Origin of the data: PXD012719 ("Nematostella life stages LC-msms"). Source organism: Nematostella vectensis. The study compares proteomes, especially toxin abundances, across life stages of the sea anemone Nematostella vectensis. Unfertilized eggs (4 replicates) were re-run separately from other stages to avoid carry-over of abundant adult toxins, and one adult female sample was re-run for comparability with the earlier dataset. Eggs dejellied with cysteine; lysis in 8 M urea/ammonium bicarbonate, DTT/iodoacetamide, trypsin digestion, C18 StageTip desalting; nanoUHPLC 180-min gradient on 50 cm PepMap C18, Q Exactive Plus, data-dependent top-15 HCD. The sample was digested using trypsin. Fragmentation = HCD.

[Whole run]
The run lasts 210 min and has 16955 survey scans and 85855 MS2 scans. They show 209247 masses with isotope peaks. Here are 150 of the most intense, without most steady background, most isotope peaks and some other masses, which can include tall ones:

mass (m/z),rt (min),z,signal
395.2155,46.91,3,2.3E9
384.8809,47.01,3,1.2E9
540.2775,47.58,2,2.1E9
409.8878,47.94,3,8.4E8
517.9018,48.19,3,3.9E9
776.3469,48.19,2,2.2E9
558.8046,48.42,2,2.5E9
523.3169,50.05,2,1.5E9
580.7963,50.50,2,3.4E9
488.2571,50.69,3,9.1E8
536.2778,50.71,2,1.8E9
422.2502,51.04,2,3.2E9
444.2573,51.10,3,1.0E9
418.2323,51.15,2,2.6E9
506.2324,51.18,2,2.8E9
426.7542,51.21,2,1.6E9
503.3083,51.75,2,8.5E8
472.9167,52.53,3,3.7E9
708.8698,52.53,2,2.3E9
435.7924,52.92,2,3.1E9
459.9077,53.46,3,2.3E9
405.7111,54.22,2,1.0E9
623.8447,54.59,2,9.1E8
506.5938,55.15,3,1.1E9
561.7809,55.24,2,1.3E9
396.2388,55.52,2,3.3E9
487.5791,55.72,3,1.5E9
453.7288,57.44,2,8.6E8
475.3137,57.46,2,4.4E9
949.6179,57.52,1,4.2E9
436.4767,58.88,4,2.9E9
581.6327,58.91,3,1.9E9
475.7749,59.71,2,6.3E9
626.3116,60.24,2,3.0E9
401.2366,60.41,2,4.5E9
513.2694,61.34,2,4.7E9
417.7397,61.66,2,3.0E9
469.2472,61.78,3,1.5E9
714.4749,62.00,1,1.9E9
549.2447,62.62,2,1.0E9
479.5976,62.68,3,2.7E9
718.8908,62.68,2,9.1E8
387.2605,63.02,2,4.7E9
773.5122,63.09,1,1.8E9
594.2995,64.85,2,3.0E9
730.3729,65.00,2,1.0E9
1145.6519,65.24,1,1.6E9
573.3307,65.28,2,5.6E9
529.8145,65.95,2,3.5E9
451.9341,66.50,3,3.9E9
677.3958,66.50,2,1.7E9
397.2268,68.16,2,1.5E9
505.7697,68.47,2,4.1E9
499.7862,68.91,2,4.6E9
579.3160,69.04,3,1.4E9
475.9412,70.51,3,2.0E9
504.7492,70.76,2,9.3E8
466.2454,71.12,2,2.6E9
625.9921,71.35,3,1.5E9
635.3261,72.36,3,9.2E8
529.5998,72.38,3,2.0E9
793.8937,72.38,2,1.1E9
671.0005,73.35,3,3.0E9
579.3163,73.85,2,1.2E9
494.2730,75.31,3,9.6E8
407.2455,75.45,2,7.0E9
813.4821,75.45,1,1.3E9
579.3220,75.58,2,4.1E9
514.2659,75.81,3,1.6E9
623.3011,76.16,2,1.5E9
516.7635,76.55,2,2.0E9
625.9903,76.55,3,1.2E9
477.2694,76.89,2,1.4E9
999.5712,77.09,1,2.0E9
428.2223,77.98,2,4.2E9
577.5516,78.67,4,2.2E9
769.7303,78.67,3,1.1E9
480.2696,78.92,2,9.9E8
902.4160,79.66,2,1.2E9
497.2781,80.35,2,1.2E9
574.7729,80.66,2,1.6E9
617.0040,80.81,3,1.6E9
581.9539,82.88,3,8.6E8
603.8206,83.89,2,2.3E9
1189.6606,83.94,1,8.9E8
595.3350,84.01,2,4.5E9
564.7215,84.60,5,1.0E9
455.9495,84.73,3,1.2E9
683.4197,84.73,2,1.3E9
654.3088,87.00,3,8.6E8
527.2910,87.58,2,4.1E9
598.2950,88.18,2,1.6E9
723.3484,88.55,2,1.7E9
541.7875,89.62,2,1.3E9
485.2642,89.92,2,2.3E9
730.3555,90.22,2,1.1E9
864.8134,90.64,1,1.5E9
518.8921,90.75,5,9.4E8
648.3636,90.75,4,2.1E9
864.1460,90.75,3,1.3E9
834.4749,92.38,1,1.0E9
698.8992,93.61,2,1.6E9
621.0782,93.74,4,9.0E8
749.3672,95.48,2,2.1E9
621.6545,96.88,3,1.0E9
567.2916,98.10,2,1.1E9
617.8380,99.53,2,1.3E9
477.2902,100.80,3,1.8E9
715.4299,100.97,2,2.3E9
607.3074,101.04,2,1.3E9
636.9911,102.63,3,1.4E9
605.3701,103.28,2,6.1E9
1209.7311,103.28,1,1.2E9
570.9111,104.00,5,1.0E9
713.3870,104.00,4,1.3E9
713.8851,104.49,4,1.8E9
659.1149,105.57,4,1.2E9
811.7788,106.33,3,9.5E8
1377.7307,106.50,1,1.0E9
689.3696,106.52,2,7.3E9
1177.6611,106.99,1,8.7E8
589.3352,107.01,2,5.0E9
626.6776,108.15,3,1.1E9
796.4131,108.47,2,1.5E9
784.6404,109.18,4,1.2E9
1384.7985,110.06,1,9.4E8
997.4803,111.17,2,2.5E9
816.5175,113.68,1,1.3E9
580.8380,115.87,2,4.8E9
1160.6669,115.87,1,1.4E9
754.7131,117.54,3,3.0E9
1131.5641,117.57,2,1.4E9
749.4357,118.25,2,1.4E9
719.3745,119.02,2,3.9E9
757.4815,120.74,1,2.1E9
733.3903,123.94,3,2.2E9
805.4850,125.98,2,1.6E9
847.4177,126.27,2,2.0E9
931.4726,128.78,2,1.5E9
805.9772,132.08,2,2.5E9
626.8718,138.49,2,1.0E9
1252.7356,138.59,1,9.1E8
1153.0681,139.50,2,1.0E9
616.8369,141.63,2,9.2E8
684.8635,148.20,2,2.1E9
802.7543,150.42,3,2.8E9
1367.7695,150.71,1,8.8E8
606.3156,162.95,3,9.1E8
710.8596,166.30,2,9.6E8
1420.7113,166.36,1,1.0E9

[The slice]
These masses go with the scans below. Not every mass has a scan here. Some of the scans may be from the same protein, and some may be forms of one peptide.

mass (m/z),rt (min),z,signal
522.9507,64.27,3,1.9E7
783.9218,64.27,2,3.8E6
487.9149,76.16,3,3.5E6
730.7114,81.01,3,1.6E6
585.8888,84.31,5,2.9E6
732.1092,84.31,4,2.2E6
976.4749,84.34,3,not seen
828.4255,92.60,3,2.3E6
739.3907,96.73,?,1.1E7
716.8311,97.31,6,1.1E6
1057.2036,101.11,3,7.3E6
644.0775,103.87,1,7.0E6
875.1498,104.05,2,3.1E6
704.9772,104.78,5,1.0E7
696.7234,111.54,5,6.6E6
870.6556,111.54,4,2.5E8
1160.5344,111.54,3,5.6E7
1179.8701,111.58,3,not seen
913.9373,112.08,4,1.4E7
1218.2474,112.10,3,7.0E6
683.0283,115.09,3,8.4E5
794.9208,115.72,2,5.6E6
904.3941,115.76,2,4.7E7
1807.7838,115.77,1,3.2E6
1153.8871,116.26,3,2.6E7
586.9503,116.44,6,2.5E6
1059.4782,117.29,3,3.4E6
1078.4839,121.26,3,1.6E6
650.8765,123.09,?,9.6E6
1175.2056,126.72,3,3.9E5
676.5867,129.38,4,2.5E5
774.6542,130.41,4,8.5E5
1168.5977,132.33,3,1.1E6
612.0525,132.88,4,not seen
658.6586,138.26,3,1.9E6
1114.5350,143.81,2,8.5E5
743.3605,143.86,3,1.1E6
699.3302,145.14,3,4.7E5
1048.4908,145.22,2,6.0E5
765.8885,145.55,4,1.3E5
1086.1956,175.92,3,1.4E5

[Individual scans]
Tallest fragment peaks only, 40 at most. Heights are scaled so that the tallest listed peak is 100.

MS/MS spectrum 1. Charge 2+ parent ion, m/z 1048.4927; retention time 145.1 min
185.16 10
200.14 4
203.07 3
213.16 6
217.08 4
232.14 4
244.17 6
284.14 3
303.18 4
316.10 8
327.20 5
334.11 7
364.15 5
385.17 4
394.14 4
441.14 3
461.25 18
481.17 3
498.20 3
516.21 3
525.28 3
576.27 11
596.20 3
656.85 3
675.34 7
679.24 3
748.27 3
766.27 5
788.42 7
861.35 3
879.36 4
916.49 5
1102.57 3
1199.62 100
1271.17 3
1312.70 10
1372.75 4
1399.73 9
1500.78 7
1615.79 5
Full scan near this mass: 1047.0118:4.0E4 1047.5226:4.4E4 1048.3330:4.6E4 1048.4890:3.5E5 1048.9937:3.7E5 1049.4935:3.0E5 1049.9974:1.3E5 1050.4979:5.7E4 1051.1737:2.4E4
Assigned peaks: y2 (232.14) | y3 (303.18) | y5 (461.25) | y6 (576.27) | y7 (675.34) | y8 (788.42) | y9 (916.49) | y10 (1102.57) | y11 (1199.62) | y12 (1312.70) | y12^2 (656.85) | y13 (1399.73) | y14 (1500.78) | y15 (1615.79) | b2 (203.07) | b3 (334.11) | b4 (481.17) | b5 (596.20) | b3-18 (316.10) | b6-18 (679.24) | b7-18 (766.27) | b8-18 (879.36) | internal LV-28 (185.16) | internal LV (213.16) | internal DT (217.08) | internal PW (284.14) | internal FDT (364.15) | internal MFD (394.14) | internal LPWQ (525.28)
Best match: DSMFDTSLPWQLVDSAAGR 0.99
Protein: PB1 domain-containing protein (NEMVEDRAFT_v1g243127, A7S631)

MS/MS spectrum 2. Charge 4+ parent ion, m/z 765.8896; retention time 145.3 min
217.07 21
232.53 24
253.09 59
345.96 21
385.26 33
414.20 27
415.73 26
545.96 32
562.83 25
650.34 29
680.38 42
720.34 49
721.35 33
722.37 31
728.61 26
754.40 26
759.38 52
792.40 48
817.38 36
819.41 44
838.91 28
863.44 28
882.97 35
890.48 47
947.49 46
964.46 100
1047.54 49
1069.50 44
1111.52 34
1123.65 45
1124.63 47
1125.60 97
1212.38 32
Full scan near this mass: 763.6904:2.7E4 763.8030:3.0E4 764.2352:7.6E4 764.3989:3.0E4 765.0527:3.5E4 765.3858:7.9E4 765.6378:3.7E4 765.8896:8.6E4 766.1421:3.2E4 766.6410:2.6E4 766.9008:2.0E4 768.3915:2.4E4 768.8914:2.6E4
Assigned peaks: y6 (650.34) | y8 (792.40) | y9 (863.44) | y18^2 (964.46) | b12^2 (680.38) | b14^3 (545.96)
Best match: DIKEKLAYVALDFEQEMATAAASSSLEK isolated at M+2 0.55
Protein: Actin (NEMVEDRAFT_v1g169611, A7SEB1), if the peptide is right

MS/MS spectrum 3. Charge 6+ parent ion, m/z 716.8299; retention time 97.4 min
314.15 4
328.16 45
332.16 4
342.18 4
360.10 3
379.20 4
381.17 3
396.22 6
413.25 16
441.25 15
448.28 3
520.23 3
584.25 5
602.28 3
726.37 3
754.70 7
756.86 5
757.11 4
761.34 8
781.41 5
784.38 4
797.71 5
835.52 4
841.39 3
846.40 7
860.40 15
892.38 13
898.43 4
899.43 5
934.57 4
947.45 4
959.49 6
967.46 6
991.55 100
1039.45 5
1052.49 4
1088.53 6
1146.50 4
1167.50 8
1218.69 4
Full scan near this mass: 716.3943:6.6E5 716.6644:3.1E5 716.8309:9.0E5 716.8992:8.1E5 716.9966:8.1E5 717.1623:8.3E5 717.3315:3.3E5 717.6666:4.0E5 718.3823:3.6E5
Assigned peaks: y7 (947.45) | b6 (761.34) | b6^2 (381.17) | b7 (892.38) | b8 (1039.45) | b8^2 (520.23) | b9 (1167.50) | b9^2 (584.25)
Best match: FRC[Carbamidomethyl]PEAMFQPSFLGMESAGIHETTYNSIM[Oxidation]K[Acetyl]C[Carbamidomethyl]DVDIR 0.20; alternatively FRC[Carbamidomethyl]PEAMFQPSFLGM[Oxidation]ESAGIHETTYNSIMK[Acetyl]C[Carbamidomethyl]DVDIR 0.15
Localization is not certain.
Protein: Actin (NEMVEDRAFT_v1g169611, A7SEB1), if the peptide is right

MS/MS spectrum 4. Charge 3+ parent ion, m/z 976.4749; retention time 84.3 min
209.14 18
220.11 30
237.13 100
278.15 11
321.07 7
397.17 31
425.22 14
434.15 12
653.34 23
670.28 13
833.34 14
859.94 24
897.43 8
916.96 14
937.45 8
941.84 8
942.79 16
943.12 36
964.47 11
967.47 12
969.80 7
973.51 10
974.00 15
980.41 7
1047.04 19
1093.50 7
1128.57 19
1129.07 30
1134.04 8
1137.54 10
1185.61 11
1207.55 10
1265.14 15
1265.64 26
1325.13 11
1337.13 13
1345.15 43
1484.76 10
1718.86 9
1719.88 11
Assigned peaks: y2 (278.15) | y3 (425.22) | y5 (653.34) | y8 (964.47) | y13 (1484.76) | y15 (1718.86) | y15^2 (859.94) | y16^2 (916.96) | y17^2 (973.51) | y18^2 (1047.04) | y19^2 (1128.57) | y21^2 (1265.14) | y22^2 (1345.15) | y23^3 (942.79) | b2 (237.13) | b3 (397.17) | b5 (670.28) | b6 (833.34) | b7 (980.41) | b8 (1093.50) | b9 (1207.55) | a2 (209.14) | p-18^3 (969.80) | internal C[Carbamidomethyl]C[Carbamidomethyl] (321.07) | internal C[Carbamidomethyl]C[Carbamidomethyl]L (434.15) | y23^3 isotope (943.12) | y17^2 isotope (974.00) | y19^2 isotope (1129.07) | y21^2 isotope (1265.64) | y15 isotope (1719.88)
Best match: VHC[Carbamidomethyl]C[Carbamidomethyl]LYFINPHGHGLRPVDVEFMK isolated at M+2 0.99
Protein: Septin (NEMVEDRAFT_v1g239234, A7RLX3)

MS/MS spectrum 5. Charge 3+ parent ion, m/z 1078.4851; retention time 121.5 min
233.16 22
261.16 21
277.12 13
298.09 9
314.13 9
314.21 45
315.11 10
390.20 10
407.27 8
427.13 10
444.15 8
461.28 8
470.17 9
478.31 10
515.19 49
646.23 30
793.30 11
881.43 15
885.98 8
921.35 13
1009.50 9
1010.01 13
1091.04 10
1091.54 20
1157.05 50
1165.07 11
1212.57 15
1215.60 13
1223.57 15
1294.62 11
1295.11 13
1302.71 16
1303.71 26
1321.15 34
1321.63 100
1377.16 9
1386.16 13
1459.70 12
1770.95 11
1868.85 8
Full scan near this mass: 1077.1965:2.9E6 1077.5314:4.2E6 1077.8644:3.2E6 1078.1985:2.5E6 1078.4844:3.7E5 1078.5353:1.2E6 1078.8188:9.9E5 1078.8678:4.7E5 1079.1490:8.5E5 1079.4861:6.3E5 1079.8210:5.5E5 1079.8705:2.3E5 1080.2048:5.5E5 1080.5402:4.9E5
Assigned peaks: y10 (1223.57) | y17 (1868.85) | y21^2 (1157.05) | y23^2 (1294.62) | b2 (315.11) | b3 (444.15) | b4 (515.19) | b5 (646.23) | b6 (793.30) | b7 (921.35) | y22-17^2 (1212.57)
Best match: [Carbamidomethyl]-C[Carbamidomethyl]PEAMFQPSFLGMESAGIHETTYNSIMK 0.40
Protein: Actin (NEMVEDRAFT_v1g169611, A7SEB1), if the peptide is right

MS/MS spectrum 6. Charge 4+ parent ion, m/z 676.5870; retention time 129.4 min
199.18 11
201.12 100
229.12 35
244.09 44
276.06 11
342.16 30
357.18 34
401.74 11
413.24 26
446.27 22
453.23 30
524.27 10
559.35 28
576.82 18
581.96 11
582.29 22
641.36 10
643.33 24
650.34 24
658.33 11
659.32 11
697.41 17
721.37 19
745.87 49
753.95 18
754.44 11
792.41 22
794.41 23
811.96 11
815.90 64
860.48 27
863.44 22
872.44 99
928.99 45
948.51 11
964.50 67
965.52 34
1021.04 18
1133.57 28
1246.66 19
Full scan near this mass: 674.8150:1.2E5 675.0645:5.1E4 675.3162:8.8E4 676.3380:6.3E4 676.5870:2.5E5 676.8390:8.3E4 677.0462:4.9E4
Assigned peaks: y6 (650.34) | y7 (721.37) | y8 (792.41) | y9 (863.44) | y10 (964.50) | b10-17 (1133.57)
Best match: EKLAYVALDFEQEMATAAASSSLEK isolated at M+1 0.60
Protein: Actin (NEMVEDRAFT_v1g169611, A7SEB1), if the peptide is right

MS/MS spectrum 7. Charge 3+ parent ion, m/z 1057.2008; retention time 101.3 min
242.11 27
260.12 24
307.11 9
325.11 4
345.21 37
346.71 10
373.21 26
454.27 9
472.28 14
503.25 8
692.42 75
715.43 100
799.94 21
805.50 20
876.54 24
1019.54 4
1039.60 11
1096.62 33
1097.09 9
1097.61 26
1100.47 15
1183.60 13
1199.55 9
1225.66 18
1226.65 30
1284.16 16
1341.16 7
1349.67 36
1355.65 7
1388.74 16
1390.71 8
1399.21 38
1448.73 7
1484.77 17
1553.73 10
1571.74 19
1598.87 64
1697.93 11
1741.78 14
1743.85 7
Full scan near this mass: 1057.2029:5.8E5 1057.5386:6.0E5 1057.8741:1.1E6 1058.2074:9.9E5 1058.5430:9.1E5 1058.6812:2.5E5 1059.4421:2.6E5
Assigned peaks: y20^2 (1097.09) | y23^2 (1226.65) | y24^2 (1284.16) | y25^2 (1349.67) | y26^2 (1399.21) | b3 (260.12) | b4 (373.21) | b5 (472.28) | y6-17^2 (345.21) | y25-17^2 (1341.16) | y26-17^2 (1390.71) | b3-18 (242.11) | b5-18 (454.27) | internal PIYE (503.25)
Best match: TTGIVMDSGDGVSHTVPIYEGYALPHAILR 0.60
Protein: a variant or close relative of Actin (NEMVEDRAFT_v1g169611, A7SEB1), if the peptide is right

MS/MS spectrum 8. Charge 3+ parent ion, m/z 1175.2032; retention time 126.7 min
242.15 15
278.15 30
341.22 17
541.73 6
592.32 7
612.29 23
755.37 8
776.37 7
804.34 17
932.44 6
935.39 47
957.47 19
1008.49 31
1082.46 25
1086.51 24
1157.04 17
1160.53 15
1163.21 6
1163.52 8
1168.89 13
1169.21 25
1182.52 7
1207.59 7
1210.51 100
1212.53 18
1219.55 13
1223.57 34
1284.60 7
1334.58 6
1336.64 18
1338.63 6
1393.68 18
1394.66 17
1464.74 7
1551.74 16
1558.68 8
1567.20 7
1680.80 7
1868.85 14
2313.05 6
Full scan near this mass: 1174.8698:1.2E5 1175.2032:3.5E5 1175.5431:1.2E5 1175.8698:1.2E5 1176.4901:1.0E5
Assigned peaks: y2 (278.15) | y5 (592.32) | y6 (755.37) | y8 (957.47) | y9 (1086.51) | y10 (1223.57) | y10^2 (612.29) | y11 (1336.64) | y12 (1393.68) | y13 (1464.74) | y14 (1551.74) | y14^2 (776.37) | y15 (1680.80) | y17 (1868.85) | y21 (2313.05) | y21^2 (1157.04) | b21^2 (1219.55) | b23^2 (1334.58) | b27^2 (1567.20) | y25-18^2 (1394.66) | b21-18^2 (1210.51) | b27-17^2 (1558.68) | p-18^3 (1169.21) | internal AGI (242.15)
Best match: [Formyl]-FRC[Carbamidomethyl]PEAM[Oxidation]FQPSFLGMESAGIHETTYNSIMK 0.80
Protein: Actin (NEMVEDRAFT_v1g169611, A7SEB1), if the peptide is right

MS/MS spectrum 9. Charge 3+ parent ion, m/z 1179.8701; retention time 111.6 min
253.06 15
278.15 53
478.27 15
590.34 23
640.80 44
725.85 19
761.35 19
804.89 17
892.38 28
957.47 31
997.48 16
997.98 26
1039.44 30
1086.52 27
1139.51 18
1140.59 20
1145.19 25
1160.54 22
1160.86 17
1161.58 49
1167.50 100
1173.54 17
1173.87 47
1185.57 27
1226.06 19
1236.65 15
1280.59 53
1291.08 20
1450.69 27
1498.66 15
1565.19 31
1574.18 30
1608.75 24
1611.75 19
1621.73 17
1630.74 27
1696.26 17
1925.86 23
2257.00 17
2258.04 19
Assigned peaks: none
Best match: unassigned

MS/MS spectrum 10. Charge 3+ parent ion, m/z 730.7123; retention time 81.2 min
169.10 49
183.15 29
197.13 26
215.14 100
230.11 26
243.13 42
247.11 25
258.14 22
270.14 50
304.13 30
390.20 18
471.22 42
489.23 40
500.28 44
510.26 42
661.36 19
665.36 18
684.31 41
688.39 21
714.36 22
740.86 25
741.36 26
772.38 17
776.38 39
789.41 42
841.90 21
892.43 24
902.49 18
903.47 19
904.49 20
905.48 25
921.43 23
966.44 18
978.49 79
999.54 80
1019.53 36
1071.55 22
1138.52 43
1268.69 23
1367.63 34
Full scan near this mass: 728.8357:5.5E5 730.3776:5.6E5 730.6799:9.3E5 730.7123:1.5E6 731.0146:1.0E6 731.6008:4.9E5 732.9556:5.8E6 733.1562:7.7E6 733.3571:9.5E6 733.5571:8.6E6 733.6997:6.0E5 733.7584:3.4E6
Assigned peaks: y6 (661.36) | y7 (789.41) | y8 (902.49) | y9 (999.54) | y9^2 (500.28) | y12 (1268.69) | b3 (258.14) | b9 (921.43) | y7-17 (772.38) | internal PAT (270.14)
Best match: LSGQSADYVPATPIQENGTIK isolated at M+1 0.90
Protein: PB1 domain-containing protein (NEMVEDRAFT_v1g243127, A7S631)

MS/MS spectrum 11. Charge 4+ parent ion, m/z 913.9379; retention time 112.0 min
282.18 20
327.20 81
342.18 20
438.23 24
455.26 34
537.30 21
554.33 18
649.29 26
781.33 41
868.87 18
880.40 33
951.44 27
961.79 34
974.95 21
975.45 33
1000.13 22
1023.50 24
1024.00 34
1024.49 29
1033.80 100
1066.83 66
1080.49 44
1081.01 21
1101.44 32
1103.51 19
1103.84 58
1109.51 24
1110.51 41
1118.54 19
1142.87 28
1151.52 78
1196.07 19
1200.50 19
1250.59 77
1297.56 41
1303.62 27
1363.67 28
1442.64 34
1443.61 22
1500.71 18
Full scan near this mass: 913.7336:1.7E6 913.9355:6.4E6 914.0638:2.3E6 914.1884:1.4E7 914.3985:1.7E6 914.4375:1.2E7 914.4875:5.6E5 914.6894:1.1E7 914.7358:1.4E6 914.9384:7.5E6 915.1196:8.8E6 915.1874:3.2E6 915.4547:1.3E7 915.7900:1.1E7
Assigned peaks: y6 (781.33) | y7 (880.40) | y8 (951.44) | y9 (1080.49) | y10 (1151.52) | y11 (1250.59) | y12 (1363.67) | y18^2 (1023.50) | y19^2 (1081.01) | y21^2 (1196.07) | y23^2 (1303.62) | y26^3 (961.79) | y27^3 (1000.13) | y28^3 (1033.80) | y29^3 (1066.83) | y30^3 (1109.51) | b3 (327.20) | b4 (455.26) | b5 (554.33) | b4-17 (438.23) | b5-17 (537.30) | internal NVQ (342.18) | y18^2 isotope (1024.00)
Best match: LNVQVTDGGYSQMVDHLSHAHLVAEAVC[Carbamidomethyl]VSMER 0.99
Protein: Lipoxygenase domain-containing protein (NEMVEDRAFT_v1g19046, A7T2W7)

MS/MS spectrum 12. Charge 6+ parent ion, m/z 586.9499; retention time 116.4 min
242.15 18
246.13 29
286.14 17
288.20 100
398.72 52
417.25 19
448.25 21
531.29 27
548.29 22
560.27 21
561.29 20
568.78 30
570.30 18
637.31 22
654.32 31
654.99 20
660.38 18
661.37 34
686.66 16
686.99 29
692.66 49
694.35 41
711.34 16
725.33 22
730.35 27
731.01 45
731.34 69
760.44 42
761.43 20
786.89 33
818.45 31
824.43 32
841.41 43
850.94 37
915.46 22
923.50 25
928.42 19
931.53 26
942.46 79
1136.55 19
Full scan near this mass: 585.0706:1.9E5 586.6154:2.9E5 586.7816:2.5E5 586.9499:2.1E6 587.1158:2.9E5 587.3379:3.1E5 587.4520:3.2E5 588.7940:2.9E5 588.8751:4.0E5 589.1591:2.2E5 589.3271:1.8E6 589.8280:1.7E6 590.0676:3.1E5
Assigned peaks: y2 (288.20) | y3 (417.25) | y4 (531.29) | y5 (694.35) | y6 (841.41) | y7 (942.46) | y8 (1136.55) | y8^2 (568.78) | y9^2 (637.31) | y10^2 (730.35) | y11^2 (786.89) | y12^2 (850.94) | y13^2 (915.46) | b17^3 (686.66) | y8-17^2 (560.27) | b17^3 isotope (686.99)
Best match: YPIEHGIVTNWDDM[Oxidation]EKIWHH[Carbamidomethyl]TFYNELR 0.40
Protein: Actin (NEMVEDRAFT_v1g169611, A7SEB1), if the peptide is right

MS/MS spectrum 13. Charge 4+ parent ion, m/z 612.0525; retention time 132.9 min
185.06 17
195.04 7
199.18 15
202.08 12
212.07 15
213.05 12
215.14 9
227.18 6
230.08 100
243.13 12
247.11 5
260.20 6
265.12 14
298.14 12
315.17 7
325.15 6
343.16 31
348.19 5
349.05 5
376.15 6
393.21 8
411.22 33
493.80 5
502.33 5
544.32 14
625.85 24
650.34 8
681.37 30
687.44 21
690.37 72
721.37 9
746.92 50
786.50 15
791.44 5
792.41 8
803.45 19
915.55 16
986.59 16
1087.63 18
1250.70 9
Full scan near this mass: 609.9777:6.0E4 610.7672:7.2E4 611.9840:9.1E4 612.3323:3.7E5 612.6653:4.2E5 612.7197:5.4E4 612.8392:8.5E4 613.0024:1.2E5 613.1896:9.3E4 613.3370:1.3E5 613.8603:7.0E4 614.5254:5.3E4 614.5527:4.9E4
Assigned peaks: y6 (650.34) | y7 (721.37) | y8 (792.41) | b3 (348.19)
Best match: LAYVALDFEQEMATAAASSSLEK 0.60
Protein: Actin (NEMVEDRAFT_v1g169611, A7SEB1), if the peptide is right

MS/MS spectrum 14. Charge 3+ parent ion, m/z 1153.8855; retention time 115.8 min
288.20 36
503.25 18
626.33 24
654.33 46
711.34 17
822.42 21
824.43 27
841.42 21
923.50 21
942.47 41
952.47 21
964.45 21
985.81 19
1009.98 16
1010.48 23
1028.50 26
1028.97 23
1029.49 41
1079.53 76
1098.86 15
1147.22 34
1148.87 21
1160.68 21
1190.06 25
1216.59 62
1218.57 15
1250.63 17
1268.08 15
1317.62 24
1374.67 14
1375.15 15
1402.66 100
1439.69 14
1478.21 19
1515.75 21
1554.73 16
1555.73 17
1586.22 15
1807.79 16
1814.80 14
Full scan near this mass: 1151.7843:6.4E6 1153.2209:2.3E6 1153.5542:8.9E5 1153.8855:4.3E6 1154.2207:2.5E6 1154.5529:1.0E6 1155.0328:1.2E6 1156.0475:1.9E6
Assigned peaks: y2 (288.20) | y6 (841.42) | y7 (942.47) | y8 (1079.53) | y9 (1216.59) | y10 (1402.66) | y11 (1515.75) | y12^2 (822.42) | y14^2 (952.47) | y15^2 (1009.98) | y19^2 (1268.08) | y20^2 (1317.62) | b4 (503.25) | b17^2 (1029.49) | y15^2 isotope (1010.48)
Best match: YPIEH[Oxidation]GIVTNWDDMEKIWHHTFYNELR 0.75; alternatively YP[Oxidation]IEHGIVTNWDDMEKIWHHTFYNELR 0.15
Localization is not certain.
Protein: Actin (NEMVEDRAFT_v1g169611, A7SEB1)

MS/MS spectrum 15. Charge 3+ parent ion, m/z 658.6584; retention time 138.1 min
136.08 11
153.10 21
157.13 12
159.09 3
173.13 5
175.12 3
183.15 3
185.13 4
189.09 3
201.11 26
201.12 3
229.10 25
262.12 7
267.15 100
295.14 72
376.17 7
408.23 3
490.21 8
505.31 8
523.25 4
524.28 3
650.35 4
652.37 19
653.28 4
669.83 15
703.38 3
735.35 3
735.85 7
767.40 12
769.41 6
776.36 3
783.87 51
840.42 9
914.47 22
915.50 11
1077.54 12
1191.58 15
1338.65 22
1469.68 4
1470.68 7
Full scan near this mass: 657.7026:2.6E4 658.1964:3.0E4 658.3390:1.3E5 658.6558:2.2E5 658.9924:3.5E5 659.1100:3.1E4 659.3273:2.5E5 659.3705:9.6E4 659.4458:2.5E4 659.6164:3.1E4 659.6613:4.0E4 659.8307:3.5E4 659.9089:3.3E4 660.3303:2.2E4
Assigned peaks: y4 (505.31) | y5 (652.37) | y6 (767.40) | y7 (914.47) | y8 (1077.54) | y9 (1191.58) | y10 (1338.65) | y10^2 (669.83) | y11^2 (735.35) | y12^2 (783.87) | y13^2 (840.42) | b2 (295.14) | b3 (408.23) | a2 (267.15) | internal PM-28 (201.11) | internal PM (229.10) | internal FN (262.12) | internal PMF (376.17) | internal PMFN (490.21) | Imm-Y (136.08)
Best match: FFIPMFNYFDFTTRK 0.99
Protein: Vacuolar protein sorting-associated protein 35 (NEMVEDRAFT_v1g161846, A7RRD4)

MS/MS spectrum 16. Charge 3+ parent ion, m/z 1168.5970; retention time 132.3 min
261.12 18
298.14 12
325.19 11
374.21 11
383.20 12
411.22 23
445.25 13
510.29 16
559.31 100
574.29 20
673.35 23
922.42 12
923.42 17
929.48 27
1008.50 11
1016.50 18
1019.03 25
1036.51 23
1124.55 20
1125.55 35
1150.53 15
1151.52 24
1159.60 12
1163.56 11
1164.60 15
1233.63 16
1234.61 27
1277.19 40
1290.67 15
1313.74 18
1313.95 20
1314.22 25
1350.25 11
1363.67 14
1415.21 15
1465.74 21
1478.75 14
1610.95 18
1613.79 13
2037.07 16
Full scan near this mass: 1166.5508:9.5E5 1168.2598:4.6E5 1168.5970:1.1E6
Assigned peaks: y5 (559.31) | y8 (929.48) | y9 (1016.50) | y10 (1163.56) | y11 (1234.61) | y12 (1363.67) | y14 (1613.79) | y18 (2037.07) | y18^2 (1019.03) | y23^2 (1290.67) | b2 (261.12) | b3 (374.21) | b4 (445.25) | b5 (574.29) | b6 (673.35) | y20-17^2 (1124.55) | internal PVQ (325.19) | internal PIAE (411.22) | internal PIAEV (510.29)
Best match: YPIAEVSYLSDEVPVQVHLEAFSPC[Carbamidomethyl]IPLDSK isolated at M+1 0.90
Protein: PB1 domain-containing protein (NEMVEDRAFT_v1g243127, A7S631)

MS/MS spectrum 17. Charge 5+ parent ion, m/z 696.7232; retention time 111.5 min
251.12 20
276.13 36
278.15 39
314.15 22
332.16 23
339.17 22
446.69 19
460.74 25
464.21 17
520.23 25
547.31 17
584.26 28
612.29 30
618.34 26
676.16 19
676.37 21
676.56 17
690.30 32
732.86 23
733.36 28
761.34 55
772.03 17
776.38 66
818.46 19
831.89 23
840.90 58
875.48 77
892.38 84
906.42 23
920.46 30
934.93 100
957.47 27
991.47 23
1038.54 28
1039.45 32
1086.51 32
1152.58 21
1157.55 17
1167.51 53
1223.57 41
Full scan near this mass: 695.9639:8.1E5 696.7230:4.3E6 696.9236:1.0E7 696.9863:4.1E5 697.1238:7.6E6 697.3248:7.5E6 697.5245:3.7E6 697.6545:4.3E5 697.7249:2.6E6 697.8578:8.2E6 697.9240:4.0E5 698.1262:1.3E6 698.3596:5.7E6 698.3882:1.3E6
Assigned peaks: y2 (278.15) | y8 (957.47) | y9 (1086.51) | y10 (1223.57) | y10^2 (612.29) | y13^2 (732.86) | y14^2 (776.38) | y15^2 (840.90) | y16^2 (906.42) | y17^2 (934.93) | y18^2 (991.47) | b3 (464.21) | b5 (690.30) | b6 (761.34) | b7 (892.38) | b7^2 (446.69) | b8 (1039.45) | b8^2 (520.23) | b9 (1167.51) | b9^2 (584.26) | y15-18^2 (831.89) | internal FQ (276.13) | internal PSF-18 (314.15) | internal PSF (332.16) | y13^2 isotope (733.36)
Best match: FRC[Carbamidomethyl]PEAMFQPSFLGMESAGIHETTYNSIMK 0.99
Protein: Actin (NEMVEDRAFT_v1g169611, A7SEB1)

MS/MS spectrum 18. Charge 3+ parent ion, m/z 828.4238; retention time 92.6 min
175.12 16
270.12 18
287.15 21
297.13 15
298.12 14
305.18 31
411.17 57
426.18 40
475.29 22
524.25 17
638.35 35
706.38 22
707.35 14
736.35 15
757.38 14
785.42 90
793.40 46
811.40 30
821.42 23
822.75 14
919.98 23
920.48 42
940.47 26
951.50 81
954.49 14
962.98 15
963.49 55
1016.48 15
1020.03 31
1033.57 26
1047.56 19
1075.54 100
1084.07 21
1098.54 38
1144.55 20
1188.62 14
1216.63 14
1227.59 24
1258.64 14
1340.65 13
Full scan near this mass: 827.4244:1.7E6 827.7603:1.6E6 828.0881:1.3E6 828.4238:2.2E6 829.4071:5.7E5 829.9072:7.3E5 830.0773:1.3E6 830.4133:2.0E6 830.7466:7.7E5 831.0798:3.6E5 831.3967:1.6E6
Assigned peaks: y1 (175.12) | y8 (951.50) | y17^2 (919.98) | y18^2 (963.49) | y19^2 (1020.03) | y20^2 (1084.07) | y18-18^2 (954.49) | y20-17^2 (1075.54) | b2-17 (298.12) | b3-17 (426.18) | b13-18^2 (707.35) | b14-17^2 (757.38) | a2 (287.15) | y17^2 isotope (920.48)
Best match: QWQISGAVN[Deamidated]HTAHVPNSFFAIR isolated at M+2 0.70
Protein: PB1 domain-containing protein (NEMVEDRAFT_v1g243127, A7S631), if the peptide is right

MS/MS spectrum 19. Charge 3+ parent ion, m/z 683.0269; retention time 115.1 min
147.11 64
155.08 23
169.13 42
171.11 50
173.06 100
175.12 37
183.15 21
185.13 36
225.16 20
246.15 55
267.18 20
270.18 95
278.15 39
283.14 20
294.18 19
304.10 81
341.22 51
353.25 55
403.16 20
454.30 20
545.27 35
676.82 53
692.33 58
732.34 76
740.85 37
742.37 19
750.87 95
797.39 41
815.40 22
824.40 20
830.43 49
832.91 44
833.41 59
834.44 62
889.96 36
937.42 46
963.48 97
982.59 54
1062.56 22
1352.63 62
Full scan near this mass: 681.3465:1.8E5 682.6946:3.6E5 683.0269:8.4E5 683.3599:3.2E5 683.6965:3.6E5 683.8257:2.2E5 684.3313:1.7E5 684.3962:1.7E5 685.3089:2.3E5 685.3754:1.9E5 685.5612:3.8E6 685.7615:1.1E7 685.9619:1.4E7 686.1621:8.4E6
Assigned peaks: y1 (147.11) | y2 (278.15) | y7 (815.40) | y12 (1352.63) | y12^2 (676.82) | y13^2 (740.85) | y14^2 (797.39) | y15^2 (832.91) | b2 (171.11) | b3 (270.18) | b5 (454.30) | y13-17^2 (732.34) | y15-17^2 (824.40) | internal GVLA (341.22) | y15^2 isotope (833.41)
Best match: IGVLALQGGFFEHEASLMK 0.99
Protein: glutaminase (NEMVEDRAFT_v1g175375, A7SXL4)

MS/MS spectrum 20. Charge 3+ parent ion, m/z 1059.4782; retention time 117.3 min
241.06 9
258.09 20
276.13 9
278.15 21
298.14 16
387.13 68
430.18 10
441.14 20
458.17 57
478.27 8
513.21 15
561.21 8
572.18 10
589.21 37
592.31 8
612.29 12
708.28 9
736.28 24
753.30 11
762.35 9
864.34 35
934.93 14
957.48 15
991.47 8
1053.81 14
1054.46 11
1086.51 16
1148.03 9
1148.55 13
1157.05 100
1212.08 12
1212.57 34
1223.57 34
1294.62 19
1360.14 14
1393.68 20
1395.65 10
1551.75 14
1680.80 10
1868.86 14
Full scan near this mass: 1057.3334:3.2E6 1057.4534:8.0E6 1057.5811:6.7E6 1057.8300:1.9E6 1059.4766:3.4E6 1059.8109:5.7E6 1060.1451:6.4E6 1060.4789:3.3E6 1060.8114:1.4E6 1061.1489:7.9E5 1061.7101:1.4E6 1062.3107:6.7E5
Compared with scan 17, the neutral mass is about 303.17 Da lighter. Recurring here: that scan's y2, y8, y9, y10, y10^2, y17^2 and y18^2. Moved by the same mass: scan 17's b5 to 387.13 (b3 here), b6 to 458.17 (b4 here), b7 to 589.21 (b5 here), b8 to 736.28 (b6 here), b9 to 864.34 (b7 here).
Assigned peaks: y2 (278.15) | y4 (478.27) | y5 (592.31) | y8 (957.48) | y9 (1086.51) | y10 (1223.57) | y10^2 (612.29) | y12 (1393.68) | y14 (1551.75) | y15 (1680.80) | y17 (1868.86) | y17^2 (934.93) | y18^2 (991.47) | y21^2 (1157.05) | y23^2 (1294.62) | y24^2 (1360.14) | y25^2 (1395.65) | b2 (258.09) | b3 (387.13) | b4 (458.17) | b5 (589.21) | b6 (736.28) | b7 (864.34) | y21-18^2 (1148.03) | y22-18^2 (1212.08) | y22-17^2 (1212.57) | a4 (430.18) | a5 (561.21) | a6 (708.28) | p-17^3 (1053.81) | internal FQ (276.13) | internal PEA (298.14)
Best match: C[Carbamidomethyl]PEAMFQPSFLGMESAGIHETTYNSIMK 0.99
Protein: Actin (NEMVEDRAFT_v1g169611, A7SEB1)

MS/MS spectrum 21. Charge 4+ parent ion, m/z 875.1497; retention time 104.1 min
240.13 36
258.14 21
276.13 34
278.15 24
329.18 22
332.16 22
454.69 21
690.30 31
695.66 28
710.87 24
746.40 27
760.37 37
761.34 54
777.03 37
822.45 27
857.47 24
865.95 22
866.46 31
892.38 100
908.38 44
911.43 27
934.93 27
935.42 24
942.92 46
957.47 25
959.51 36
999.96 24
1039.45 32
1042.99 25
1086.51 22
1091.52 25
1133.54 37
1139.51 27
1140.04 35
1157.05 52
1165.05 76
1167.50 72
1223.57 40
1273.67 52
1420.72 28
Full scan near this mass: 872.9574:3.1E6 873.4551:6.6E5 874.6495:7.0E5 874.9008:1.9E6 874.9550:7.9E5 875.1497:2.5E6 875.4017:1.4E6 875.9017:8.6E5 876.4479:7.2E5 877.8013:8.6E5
Assigned peaks: y2 (278.15) | y8 (957.47) | y9 (1086.51) | y10 (1223.57) | y17^2 (942.92) | y21^2 (1165.05) | y21^3 (777.03) | b5 (690.30) | b6 (761.34) | b7 (892.38) | b8 (1039.45) | b9 (1167.50) | a9 (1139.51) | internal SAGI (329.18) | internal PSF (332.16)
Best match: FRC[Carbamidomethyl]PEAMFQPSFLGM[Oxidation]ESAGIHETTYNSIMK isolated at M+2 0.90
Protein: Actin (NEMVEDRAFT_v1g169611, A7SEB1)

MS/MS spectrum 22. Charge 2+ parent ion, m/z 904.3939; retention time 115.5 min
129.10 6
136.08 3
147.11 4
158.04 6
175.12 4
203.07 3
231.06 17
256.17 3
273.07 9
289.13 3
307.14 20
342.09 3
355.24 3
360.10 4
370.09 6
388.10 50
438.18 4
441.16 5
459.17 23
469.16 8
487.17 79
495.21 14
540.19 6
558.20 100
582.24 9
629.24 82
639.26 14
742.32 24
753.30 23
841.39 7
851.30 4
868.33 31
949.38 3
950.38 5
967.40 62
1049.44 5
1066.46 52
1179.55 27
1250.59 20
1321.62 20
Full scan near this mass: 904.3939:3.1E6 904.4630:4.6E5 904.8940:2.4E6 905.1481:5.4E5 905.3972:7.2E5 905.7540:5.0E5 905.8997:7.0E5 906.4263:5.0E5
Assigned peaks: y1 (147.11) | y2 (307.14) | y3 (438.18) | y4 (495.21) | y5 (582.24) | y6 (639.26) | y7 (753.30) | y8 (868.33) | y9 (967.40) | y10 (1066.46) | y11 (1179.55) | y12 (1250.59) | y13 (1321.62) | b1 (158.04) | b2 (273.07) | b3 (388.10) | b4 (487.17) | b5 (558.20) | b6 (629.24) | b7 (742.32) | b8 (841.39) | y1-18 (129.10) | y2-18 (289.13) | y8-17 (851.30) | y9-18 (949.38) | y9-17 (950.38) | y10-17 (1049.44) | b3-18 (370.09) | b4-18 (469.16) | b5-18 (540.19) | a3 (360.10) | a4 (459.17) | internal DD-28 (203.07) | internal DD (231.06) | internal AAL (256.17) | internal VAAL (355.24)
Best match: [Formyl]-EDDVAALVVDNGSGMC[Carbamidomethyl]K 0.90
Protein: Actin (NEMVEDRAFT_v1g169611, A7SEB1)

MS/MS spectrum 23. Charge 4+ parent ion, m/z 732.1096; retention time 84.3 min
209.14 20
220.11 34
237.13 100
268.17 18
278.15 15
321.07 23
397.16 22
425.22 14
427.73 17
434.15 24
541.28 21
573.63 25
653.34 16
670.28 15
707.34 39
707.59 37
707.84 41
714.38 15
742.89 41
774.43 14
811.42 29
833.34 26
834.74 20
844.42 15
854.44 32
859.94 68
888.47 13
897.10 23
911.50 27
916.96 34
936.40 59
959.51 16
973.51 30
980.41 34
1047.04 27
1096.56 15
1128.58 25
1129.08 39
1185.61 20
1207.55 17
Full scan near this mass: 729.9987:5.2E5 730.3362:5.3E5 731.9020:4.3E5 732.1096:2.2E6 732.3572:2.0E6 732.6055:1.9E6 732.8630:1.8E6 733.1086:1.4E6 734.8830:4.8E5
Assigned peaks: y2 (278.15) | y3 (425.22) | y12^2 (714.38) | y13^2 (742.89) | y14^2 (811.42) | y14^3 (541.28) | y15^2 (859.94) | y15^3 (573.63) | y16^2 (916.96) | y17^2 (973.51) | y18^2 (1047.04) | y19^2 (1128.58) | y22^3 (897.10) | y23^4 (707.34) | b2 (237.13) | b3 (397.16) | b5 (670.28) | b6 (833.34) | b7 (980.41) | b9 (1207.55) | a2 (209.14) | internal C[Carbamidomethyl]C[Carbamidomethyl] (321.07) | internal C[Carbamidomethyl]C[Carbamidomethyl]L (434.15) | y23^4 isotope (707.59) | y23^4 2nd isotope (707.84) | y19^2 isotope (1129.08)
Best match: VHC[Carbamidomethyl]C[Carbamidomethyl]LYFINPHGHGLRPVDVEFMK 0.99
Protein: Septin (NEMVEDRAFT_v1g239234, A7RLX3)

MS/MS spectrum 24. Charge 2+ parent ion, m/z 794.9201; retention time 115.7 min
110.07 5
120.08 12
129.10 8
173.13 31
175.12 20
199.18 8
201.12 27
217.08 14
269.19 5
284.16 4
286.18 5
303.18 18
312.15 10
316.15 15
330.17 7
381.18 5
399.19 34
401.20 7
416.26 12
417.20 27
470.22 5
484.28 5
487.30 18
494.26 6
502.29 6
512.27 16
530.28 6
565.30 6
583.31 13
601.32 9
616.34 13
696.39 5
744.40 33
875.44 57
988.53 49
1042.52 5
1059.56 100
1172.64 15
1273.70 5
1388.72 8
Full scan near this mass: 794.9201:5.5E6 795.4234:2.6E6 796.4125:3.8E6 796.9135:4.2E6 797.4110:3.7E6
Assigned peaks: y1 (175.12) | y2 (303.18) | y3 (416.26) | y4 (487.30) | y5 (616.34) | y6 (744.40) | y7 (875.44) | y8 (988.53) | y9 (1059.56) | y10 (1172.64) | y11 (1273.70) | y12 (1388.72) | b2 (201.12) | b3 (316.15) | b4 (417.20) | b5 (530.28) | b6 (601.32) | b4-18 (399.19) | b5-18 (512.27) | b6-18 (583.31) | b7-18 (696.39) | a2 (173.13) | a5 (502.29) | internal DT (217.08) | internal TIA (286.18) | internal LDT-18 (312.15) | internal LDT (330.17) | internal DTIA (401.20)
Best match: SLDTIALMQEAIQR 0.99
Protein: Hcy-binding domain-containing protein (NEMVEDRAFT_v1g178461, A7RIN5)

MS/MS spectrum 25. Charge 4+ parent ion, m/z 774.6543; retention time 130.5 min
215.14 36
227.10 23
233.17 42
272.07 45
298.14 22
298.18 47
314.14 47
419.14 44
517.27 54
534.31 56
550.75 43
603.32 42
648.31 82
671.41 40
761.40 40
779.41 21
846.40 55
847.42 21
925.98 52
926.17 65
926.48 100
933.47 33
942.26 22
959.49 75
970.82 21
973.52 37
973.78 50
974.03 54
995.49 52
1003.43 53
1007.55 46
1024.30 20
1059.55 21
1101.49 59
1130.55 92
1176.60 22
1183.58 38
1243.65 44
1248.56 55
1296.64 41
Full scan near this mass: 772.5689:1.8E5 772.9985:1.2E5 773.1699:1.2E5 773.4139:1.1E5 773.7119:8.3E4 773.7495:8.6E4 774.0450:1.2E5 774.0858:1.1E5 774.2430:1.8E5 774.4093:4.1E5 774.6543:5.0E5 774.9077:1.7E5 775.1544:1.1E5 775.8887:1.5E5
Assigned peaks: y10 (1183.58) | y11 (1296.64) | y16^2 (925.98) | b11 (1130.55) | b12 (1243.65) | y17-18^2 (973.52) | y17-17^2 (974.03) | y16^2 isotope (926.48)
Best match: LALFANRDDGGIPTDIKLFDLMSEQVSK isolated at M+2 0.60
Protein: Vacuolar protein sorting-associated protein 35 (NEMVEDRAFT_v1g161846, A7RRD4), if the peptide is right

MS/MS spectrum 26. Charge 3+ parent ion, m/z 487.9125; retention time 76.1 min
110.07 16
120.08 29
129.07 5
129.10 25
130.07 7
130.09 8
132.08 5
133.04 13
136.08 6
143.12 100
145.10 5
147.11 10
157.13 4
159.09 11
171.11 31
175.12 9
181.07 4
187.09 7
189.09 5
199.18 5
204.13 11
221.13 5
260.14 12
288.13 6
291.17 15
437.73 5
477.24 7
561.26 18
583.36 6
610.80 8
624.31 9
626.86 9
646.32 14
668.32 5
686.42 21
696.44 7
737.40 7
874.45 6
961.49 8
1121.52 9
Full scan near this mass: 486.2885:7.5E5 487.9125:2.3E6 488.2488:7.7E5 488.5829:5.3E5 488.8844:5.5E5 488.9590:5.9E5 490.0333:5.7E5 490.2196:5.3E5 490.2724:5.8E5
Assigned peaks: y1 (147.11) | y2 (204.13) | y3 (291.17) | y4 (477.24) | y5 (624.31) | y6 (737.40) | y7 (874.45) | y7^2 (437.73) | y8 (961.49) | y9 (1121.52) | y9^2 (561.26) | y10^2 (610.80) | y11^2 (646.32) | b2 (171.11) | y1-18 (129.10) | y1-17 (130.09) | a2 (143.12) | Imm-H (110.07) | Imm-F (120.08) | Imm-C(cam) (133.04) | Imm-W (159.09)
Best match: AVAVC[Carbamidomethyl]SHLFWSGK 0.90
Protein: Vacuolar protein sorting-associated protein 35 (NEMVEDRAFT_v1g161846, A7RRD4)

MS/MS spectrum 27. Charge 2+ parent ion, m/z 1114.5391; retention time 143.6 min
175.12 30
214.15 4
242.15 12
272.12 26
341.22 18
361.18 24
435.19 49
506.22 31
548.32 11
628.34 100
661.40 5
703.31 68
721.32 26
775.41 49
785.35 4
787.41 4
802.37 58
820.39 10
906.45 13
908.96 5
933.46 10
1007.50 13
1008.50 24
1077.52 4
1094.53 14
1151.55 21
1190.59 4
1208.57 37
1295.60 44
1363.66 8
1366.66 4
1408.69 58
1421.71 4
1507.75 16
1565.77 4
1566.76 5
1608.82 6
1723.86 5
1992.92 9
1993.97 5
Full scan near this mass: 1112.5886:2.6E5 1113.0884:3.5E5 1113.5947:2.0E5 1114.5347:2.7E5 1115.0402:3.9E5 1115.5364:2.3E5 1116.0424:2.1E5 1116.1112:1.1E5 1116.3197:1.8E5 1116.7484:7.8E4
Assigned peaks: y1 (175.12) | y3 (361.18) | y6 (628.34) | y7 (775.41) | y8 (906.45) | y9 (1007.50) | y10 (1094.53) | y11 (1151.55) | y12 (1208.57) | y13 (1295.60) | y14 (1408.69) | y15 (1507.75) | b2 (272.12) | b3 (435.19) | b4 (506.22) | b6 (721.32) | b7 (820.39) | b8 (933.46) | b10 (1077.52) | b6-18 (703.31) | b7-18 (802.37) | internal GIA (242.15)
Best match: [Carbamyl]-DLYANTVLSGGSTMFPGIADR 0.85
Protein: Actin (NEMVEDRAFT_v1g169611, A7SEB1)

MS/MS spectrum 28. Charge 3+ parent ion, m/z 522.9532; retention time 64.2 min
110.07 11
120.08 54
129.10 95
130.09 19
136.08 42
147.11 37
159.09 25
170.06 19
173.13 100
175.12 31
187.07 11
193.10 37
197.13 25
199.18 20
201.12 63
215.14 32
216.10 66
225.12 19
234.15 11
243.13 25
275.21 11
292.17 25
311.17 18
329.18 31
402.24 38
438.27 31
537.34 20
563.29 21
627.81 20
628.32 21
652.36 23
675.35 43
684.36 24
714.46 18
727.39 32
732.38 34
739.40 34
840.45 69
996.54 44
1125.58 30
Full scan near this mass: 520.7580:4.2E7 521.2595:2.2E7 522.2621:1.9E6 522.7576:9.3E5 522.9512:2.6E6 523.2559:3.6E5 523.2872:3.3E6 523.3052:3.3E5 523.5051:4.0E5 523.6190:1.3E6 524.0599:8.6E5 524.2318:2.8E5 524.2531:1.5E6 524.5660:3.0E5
Assigned peaks: y1 (147.11) | y2 (275.21) | y3 (438.27) | y4 (537.34) | y5 (652.36) | y6 (739.40) | y7 (840.45) | y9 (996.54) | y10 (1125.58) | y10^2 (563.29) | b2 (201.12) | b3 (329.18) | b6 (628.32) | y1-18 (129.10) | y1-17 (130.09) | y12-17^2 (675.35) | b3-18 (311.17) | a2 (173.13) | internal EG (187.07) | internal LE-28 (215.14) | internal SQ (216.10) | internal LE-18 (225.12) | internal LE (243.13) | internal YK (292.17) | Imm-Y (136.08)
Best match: LSQLEGVTSDVYKK 0.99
Protein: Vacuolar protein sorting-associated protein 35 (NEMVEDRAFT_v1g161846, A7RRD4)

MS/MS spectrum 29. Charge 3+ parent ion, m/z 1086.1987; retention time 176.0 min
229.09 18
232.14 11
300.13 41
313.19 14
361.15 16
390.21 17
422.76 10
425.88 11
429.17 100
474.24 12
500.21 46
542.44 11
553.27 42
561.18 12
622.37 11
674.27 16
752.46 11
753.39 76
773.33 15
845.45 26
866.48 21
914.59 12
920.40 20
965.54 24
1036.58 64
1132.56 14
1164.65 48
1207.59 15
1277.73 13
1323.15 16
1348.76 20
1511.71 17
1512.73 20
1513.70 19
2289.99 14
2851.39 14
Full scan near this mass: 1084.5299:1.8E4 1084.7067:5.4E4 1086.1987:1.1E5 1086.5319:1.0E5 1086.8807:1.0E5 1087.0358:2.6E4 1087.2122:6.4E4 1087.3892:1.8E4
Assigned peaks: y2 (232.14) | y4 (390.21) | y5 (553.27) | y7 (753.39) | y8 (866.48) | y9 (965.54) | y10 (1036.58) | y11 (1164.65) | y12 (1277.73) | y13 (1348.76) | b3 (361.15) | b4 (474.24) | internal AIQ (313.19)
Best match: MTQIMFETFNSPAM[Oxidation]YVAIQAVLSLYASGR isolated at M+1 0.50; alternatively MTQIM[Oxidation]FETFNSPAMYVAIQAVLSLYASGR isolated at M+1 0.30; alternatively MTQIM[Oxidation]FETFN[Deamidated]SPAMYVAIQAVLSLYASGR 0.10
Protein: Actin (NEMVEDRAFT_v1g169611, A7SEB1)

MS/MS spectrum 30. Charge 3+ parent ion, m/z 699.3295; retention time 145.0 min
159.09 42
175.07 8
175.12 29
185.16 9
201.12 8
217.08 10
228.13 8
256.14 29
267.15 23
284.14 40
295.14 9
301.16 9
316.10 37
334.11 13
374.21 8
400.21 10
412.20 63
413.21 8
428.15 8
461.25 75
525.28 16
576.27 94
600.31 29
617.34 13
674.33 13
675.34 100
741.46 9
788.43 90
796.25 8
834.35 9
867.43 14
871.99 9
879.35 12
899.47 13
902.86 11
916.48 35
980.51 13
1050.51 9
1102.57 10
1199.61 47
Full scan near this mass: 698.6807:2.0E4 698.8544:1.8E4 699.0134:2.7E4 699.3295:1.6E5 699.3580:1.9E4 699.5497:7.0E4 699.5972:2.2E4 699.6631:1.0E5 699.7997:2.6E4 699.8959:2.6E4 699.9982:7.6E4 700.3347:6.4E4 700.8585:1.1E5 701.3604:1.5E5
The same neutral mass as scan 1, at another charge and at about the same time. Recurring here: that scan's b3, y5, y6, y7, y8, y9, y10 and y11.
Assigned peaks: y1 (175.12) | y4 (374.21) | y5 (461.25) | y6 (576.27) | y7 (675.34) | y8 (788.43) | y9 (916.48) | y10 (1102.57) | y11 (1199.61) | y11^2 (600.31) | b3 (334.11) | y9-17 (899.47) | b3-18 (316.10) | b8-18 (879.35) | a2 (175.07) | internal SL (201.12) | internal DT (217.08) | internal PW-28 (256.14) | internal PW (284.14) | internal PWQ (412.20) | internal LPWQ (525.28) | Imm-W (159.09)
Best match: DSMFDTSLPWQLVDSAAGR 0.99
Protein: PB1 domain-containing protein (NEMVEDRAFT_v1g243127, A7S631)

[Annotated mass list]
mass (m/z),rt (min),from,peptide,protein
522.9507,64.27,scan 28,LSQLEGVTSDVYKK,Vacuolar protein sorting-associated protein 35 (A7RRD4)
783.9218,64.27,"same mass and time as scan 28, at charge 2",LSQLEGVTSDVYKK,Vacuolar protein sorting-associated protein 35 (A7RRD4)
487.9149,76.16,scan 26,AVAVC[Carbamidomethyl]SHLFWSGK,Vacuolar protein sorting-associated protein 35 (A7RRD4)
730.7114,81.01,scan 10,LSGQSADYVPATPIQENGTIK isolated at M+1,PB1 domain-containing protein (A7S631)
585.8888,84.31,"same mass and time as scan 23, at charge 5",VHC[Carbamidomethyl]C[Carbamidomethyl]LYFINPHGHGLRPVDVEFMK,Septin (A7RLX3)
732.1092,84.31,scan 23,VHC[Carbamidomethyl]C[Carbamidomethyl]LYFINPHGHGLRPVDVEFMK,Septin (A7RLX3)
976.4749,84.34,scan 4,VHC[Carbamidomethyl]C[Carbamidomethyl]LYFINPHGHGLRPVDVEFMK isolated at M+2,Septin (A7RLX3)
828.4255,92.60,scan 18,QWQISGAVN[Deamidated]HTAHVPNSFFAIR isolated at M+2 (uncertain),"PB1 domain-containing protein (A7S631), if the peptide is right"
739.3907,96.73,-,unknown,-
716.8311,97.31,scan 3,FRC[Carbamidomethyl]PEAMFQPSFLGMESAGIHETTYNSIM[Oxidation]K[Acetyl]C[Carbamidomethyl]DVDIR (only a guess),"Actin (A7SEB1), if the peptide is right"
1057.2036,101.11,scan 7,TTGIVMDSGDGVSHTVPIYEGYALPHAILR (uncertain),"a variant or close relative of Actin (A7SEB1), if the peptide is right"
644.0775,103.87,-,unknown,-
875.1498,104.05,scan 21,FRC[Carbamidomethyl]PEAMFQPSFLGM[Oxidation]ESAGIHETTYNSIMK isolated at M+2,Actin (A7SEB1)
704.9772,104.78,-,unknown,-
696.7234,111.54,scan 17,FRC[Carbamidomethyl]PEAMFQPSFLGMESAGIHETTYNSIMK,Actin (A7SEB1)
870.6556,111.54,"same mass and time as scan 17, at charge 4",FRC[Carbamidomethyl]PEAMFQPSFLGMESAGIHETTYNSIMK,Actin (A7SEB1)
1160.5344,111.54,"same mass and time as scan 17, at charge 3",FRC[Carbamidomethyl]PEAMFQPSFLGMESAGIHETTYNSIMK,Actin (A7SEB1)
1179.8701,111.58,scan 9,unknown,-
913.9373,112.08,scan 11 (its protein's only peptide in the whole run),LNVQVTDGGYSQMVDHLSHAHLVAEAVC[Carbamidomethyl]VSMER,Lipoxygenase domain-containing protein (A7T2W7) (rests on one peptide)
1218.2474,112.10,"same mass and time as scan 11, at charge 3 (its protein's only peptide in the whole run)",LNVQVTDGGYSQMVDHLSHAHLVAEAVC[Carbamidomethyl]VSMER,Lipoxygenase domain-containing protein (A7T2W7) (rests on one peptide)
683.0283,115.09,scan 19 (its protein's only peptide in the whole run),IGVLALQGGFFEHEASLMK,glutaminase (A7SXL4) (rests on one peptide)
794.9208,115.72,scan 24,SLDTIALMQEAIQR,Hcy-binding domain-containing protein (A7RIN5)
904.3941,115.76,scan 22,[Formyl]-EDDVAALVVDNGSGMC[Carbamidomethyl]K,Actin (A7SEB1)
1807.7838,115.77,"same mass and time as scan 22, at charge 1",[Formyl]-EDDVAALVVDNGSGMC[Carbamidomethyl]K,Actin (A7SEB1)
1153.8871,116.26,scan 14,YPIEH[Oxidation]GIVTNWDDMEKIWHHTFYNELR (site uncertain),Actin (A7SEB1)
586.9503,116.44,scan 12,YPIEHGIVTNWDDM[Oxidation]EKIWHH[Carbamidomethyl]TFYNELR (only a guess),"Actin (A7SEB1), if the peptide is right"
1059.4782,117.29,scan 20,C[Carbamidomethyl]PEAMFQPSFLGMESAGIHETTYNSIMK,Actin (A7SEB1)
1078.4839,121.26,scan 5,[Carbamidomethyl]-C[Carbamidomethyl]PEAMFQPSFLGMESAGIHETTYNSIMK (only a guess),"Actin (A7SEB1), if the peptide is right"
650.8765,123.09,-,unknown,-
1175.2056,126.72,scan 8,[Formyl]-FRC[Carbamidomethyl]PEAM[Oxidation]FQPSFLGMESAGIHETTYNSIMK (uncertain),"Actin (A7SEB1), if the peptide is right"
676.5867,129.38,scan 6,EKLAYVALDFEQEMATAAASSSLEK isolated at M+1 (uncertain),"Actin (A7SEB1), if the peptide is right"
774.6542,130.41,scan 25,LALFANRDDGGIPTDIKLFDLMSEQVSK isolated at M+2 (uncertain),"Vacuolar protein sorting-associated protein 35 (A7RRD4), if the peptide is right"
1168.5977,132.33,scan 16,YPIAEVSYLSDEVPVQVHLEAFSPC[Carbamidomethyl]IPLDSK isolated at M+1,PB1 domain-containing protein (A7S631)
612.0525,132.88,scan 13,LAYVALDFEQEMATAAASSSLEK (uncertain),"Actin (A7SEB1), if the peptide is right"
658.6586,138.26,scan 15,FFIPMFNYFDFTTRK,Vacuolar protein sorting-associated protein 35 (A7RRD4)
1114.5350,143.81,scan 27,[Carbamyl]-DLYANTVLSGGSTMFPGIADR,Actin (A7SEB1)
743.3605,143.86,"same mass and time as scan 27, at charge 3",[Carbamyl]-DLYANTVLSGGSTMFPGIADR,Actin (A7SEB1)
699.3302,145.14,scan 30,DSMFDTSLPWQLVDSAAGR,PB1 domain-containing protein (A7S631)
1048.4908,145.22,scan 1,DSMFDTSLPWQLVDSAAGR,PB1 domain-containing protein (A7S631)
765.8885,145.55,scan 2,DIKEKLAYVALDFEQEMATAAASSSLEK isolated at M+2 (uncertain),"Actin (A7SEB1), if the peptide is right"
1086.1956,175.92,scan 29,MTQIMFETFNSPAM[Oxidation]YVAIQAVLSLYASGR isolated at M+1 (modification uncertain),Actin (A7SEB1)

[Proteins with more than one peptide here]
- Scans 1, 10, 16 and 30: 3 peptides of PB1 domain-containing protein (NEMVEDRAFT_v1g243127, A7S631). These scans cover residues 261-291, 514-532 and 986-1006 of its 1090 residues. Scan 18 may belong here too.
- Scans 14, 17, 20, 21, 22, 27 and 29: 6 peptides of Actin (NEMVEDRAFT_v1g169611, A7SEB1). These scans cover residues 2-18, 69-95, 119-147, 255-284 and 292-312 of its 375 residues. Scans 2, 3, 5, 6, 7, 8, 12 and 13 may belong here too.
- Scans 15, 26 and 28: 3 peptides of Vacuolar protein sorting-associated protein 35 (NEMVEDRAFT_v1g161846, A7RRD4). These scans cover residues 200-213, 392-406 and 641-653 of its 768 residues. Scan 25 may belong here too.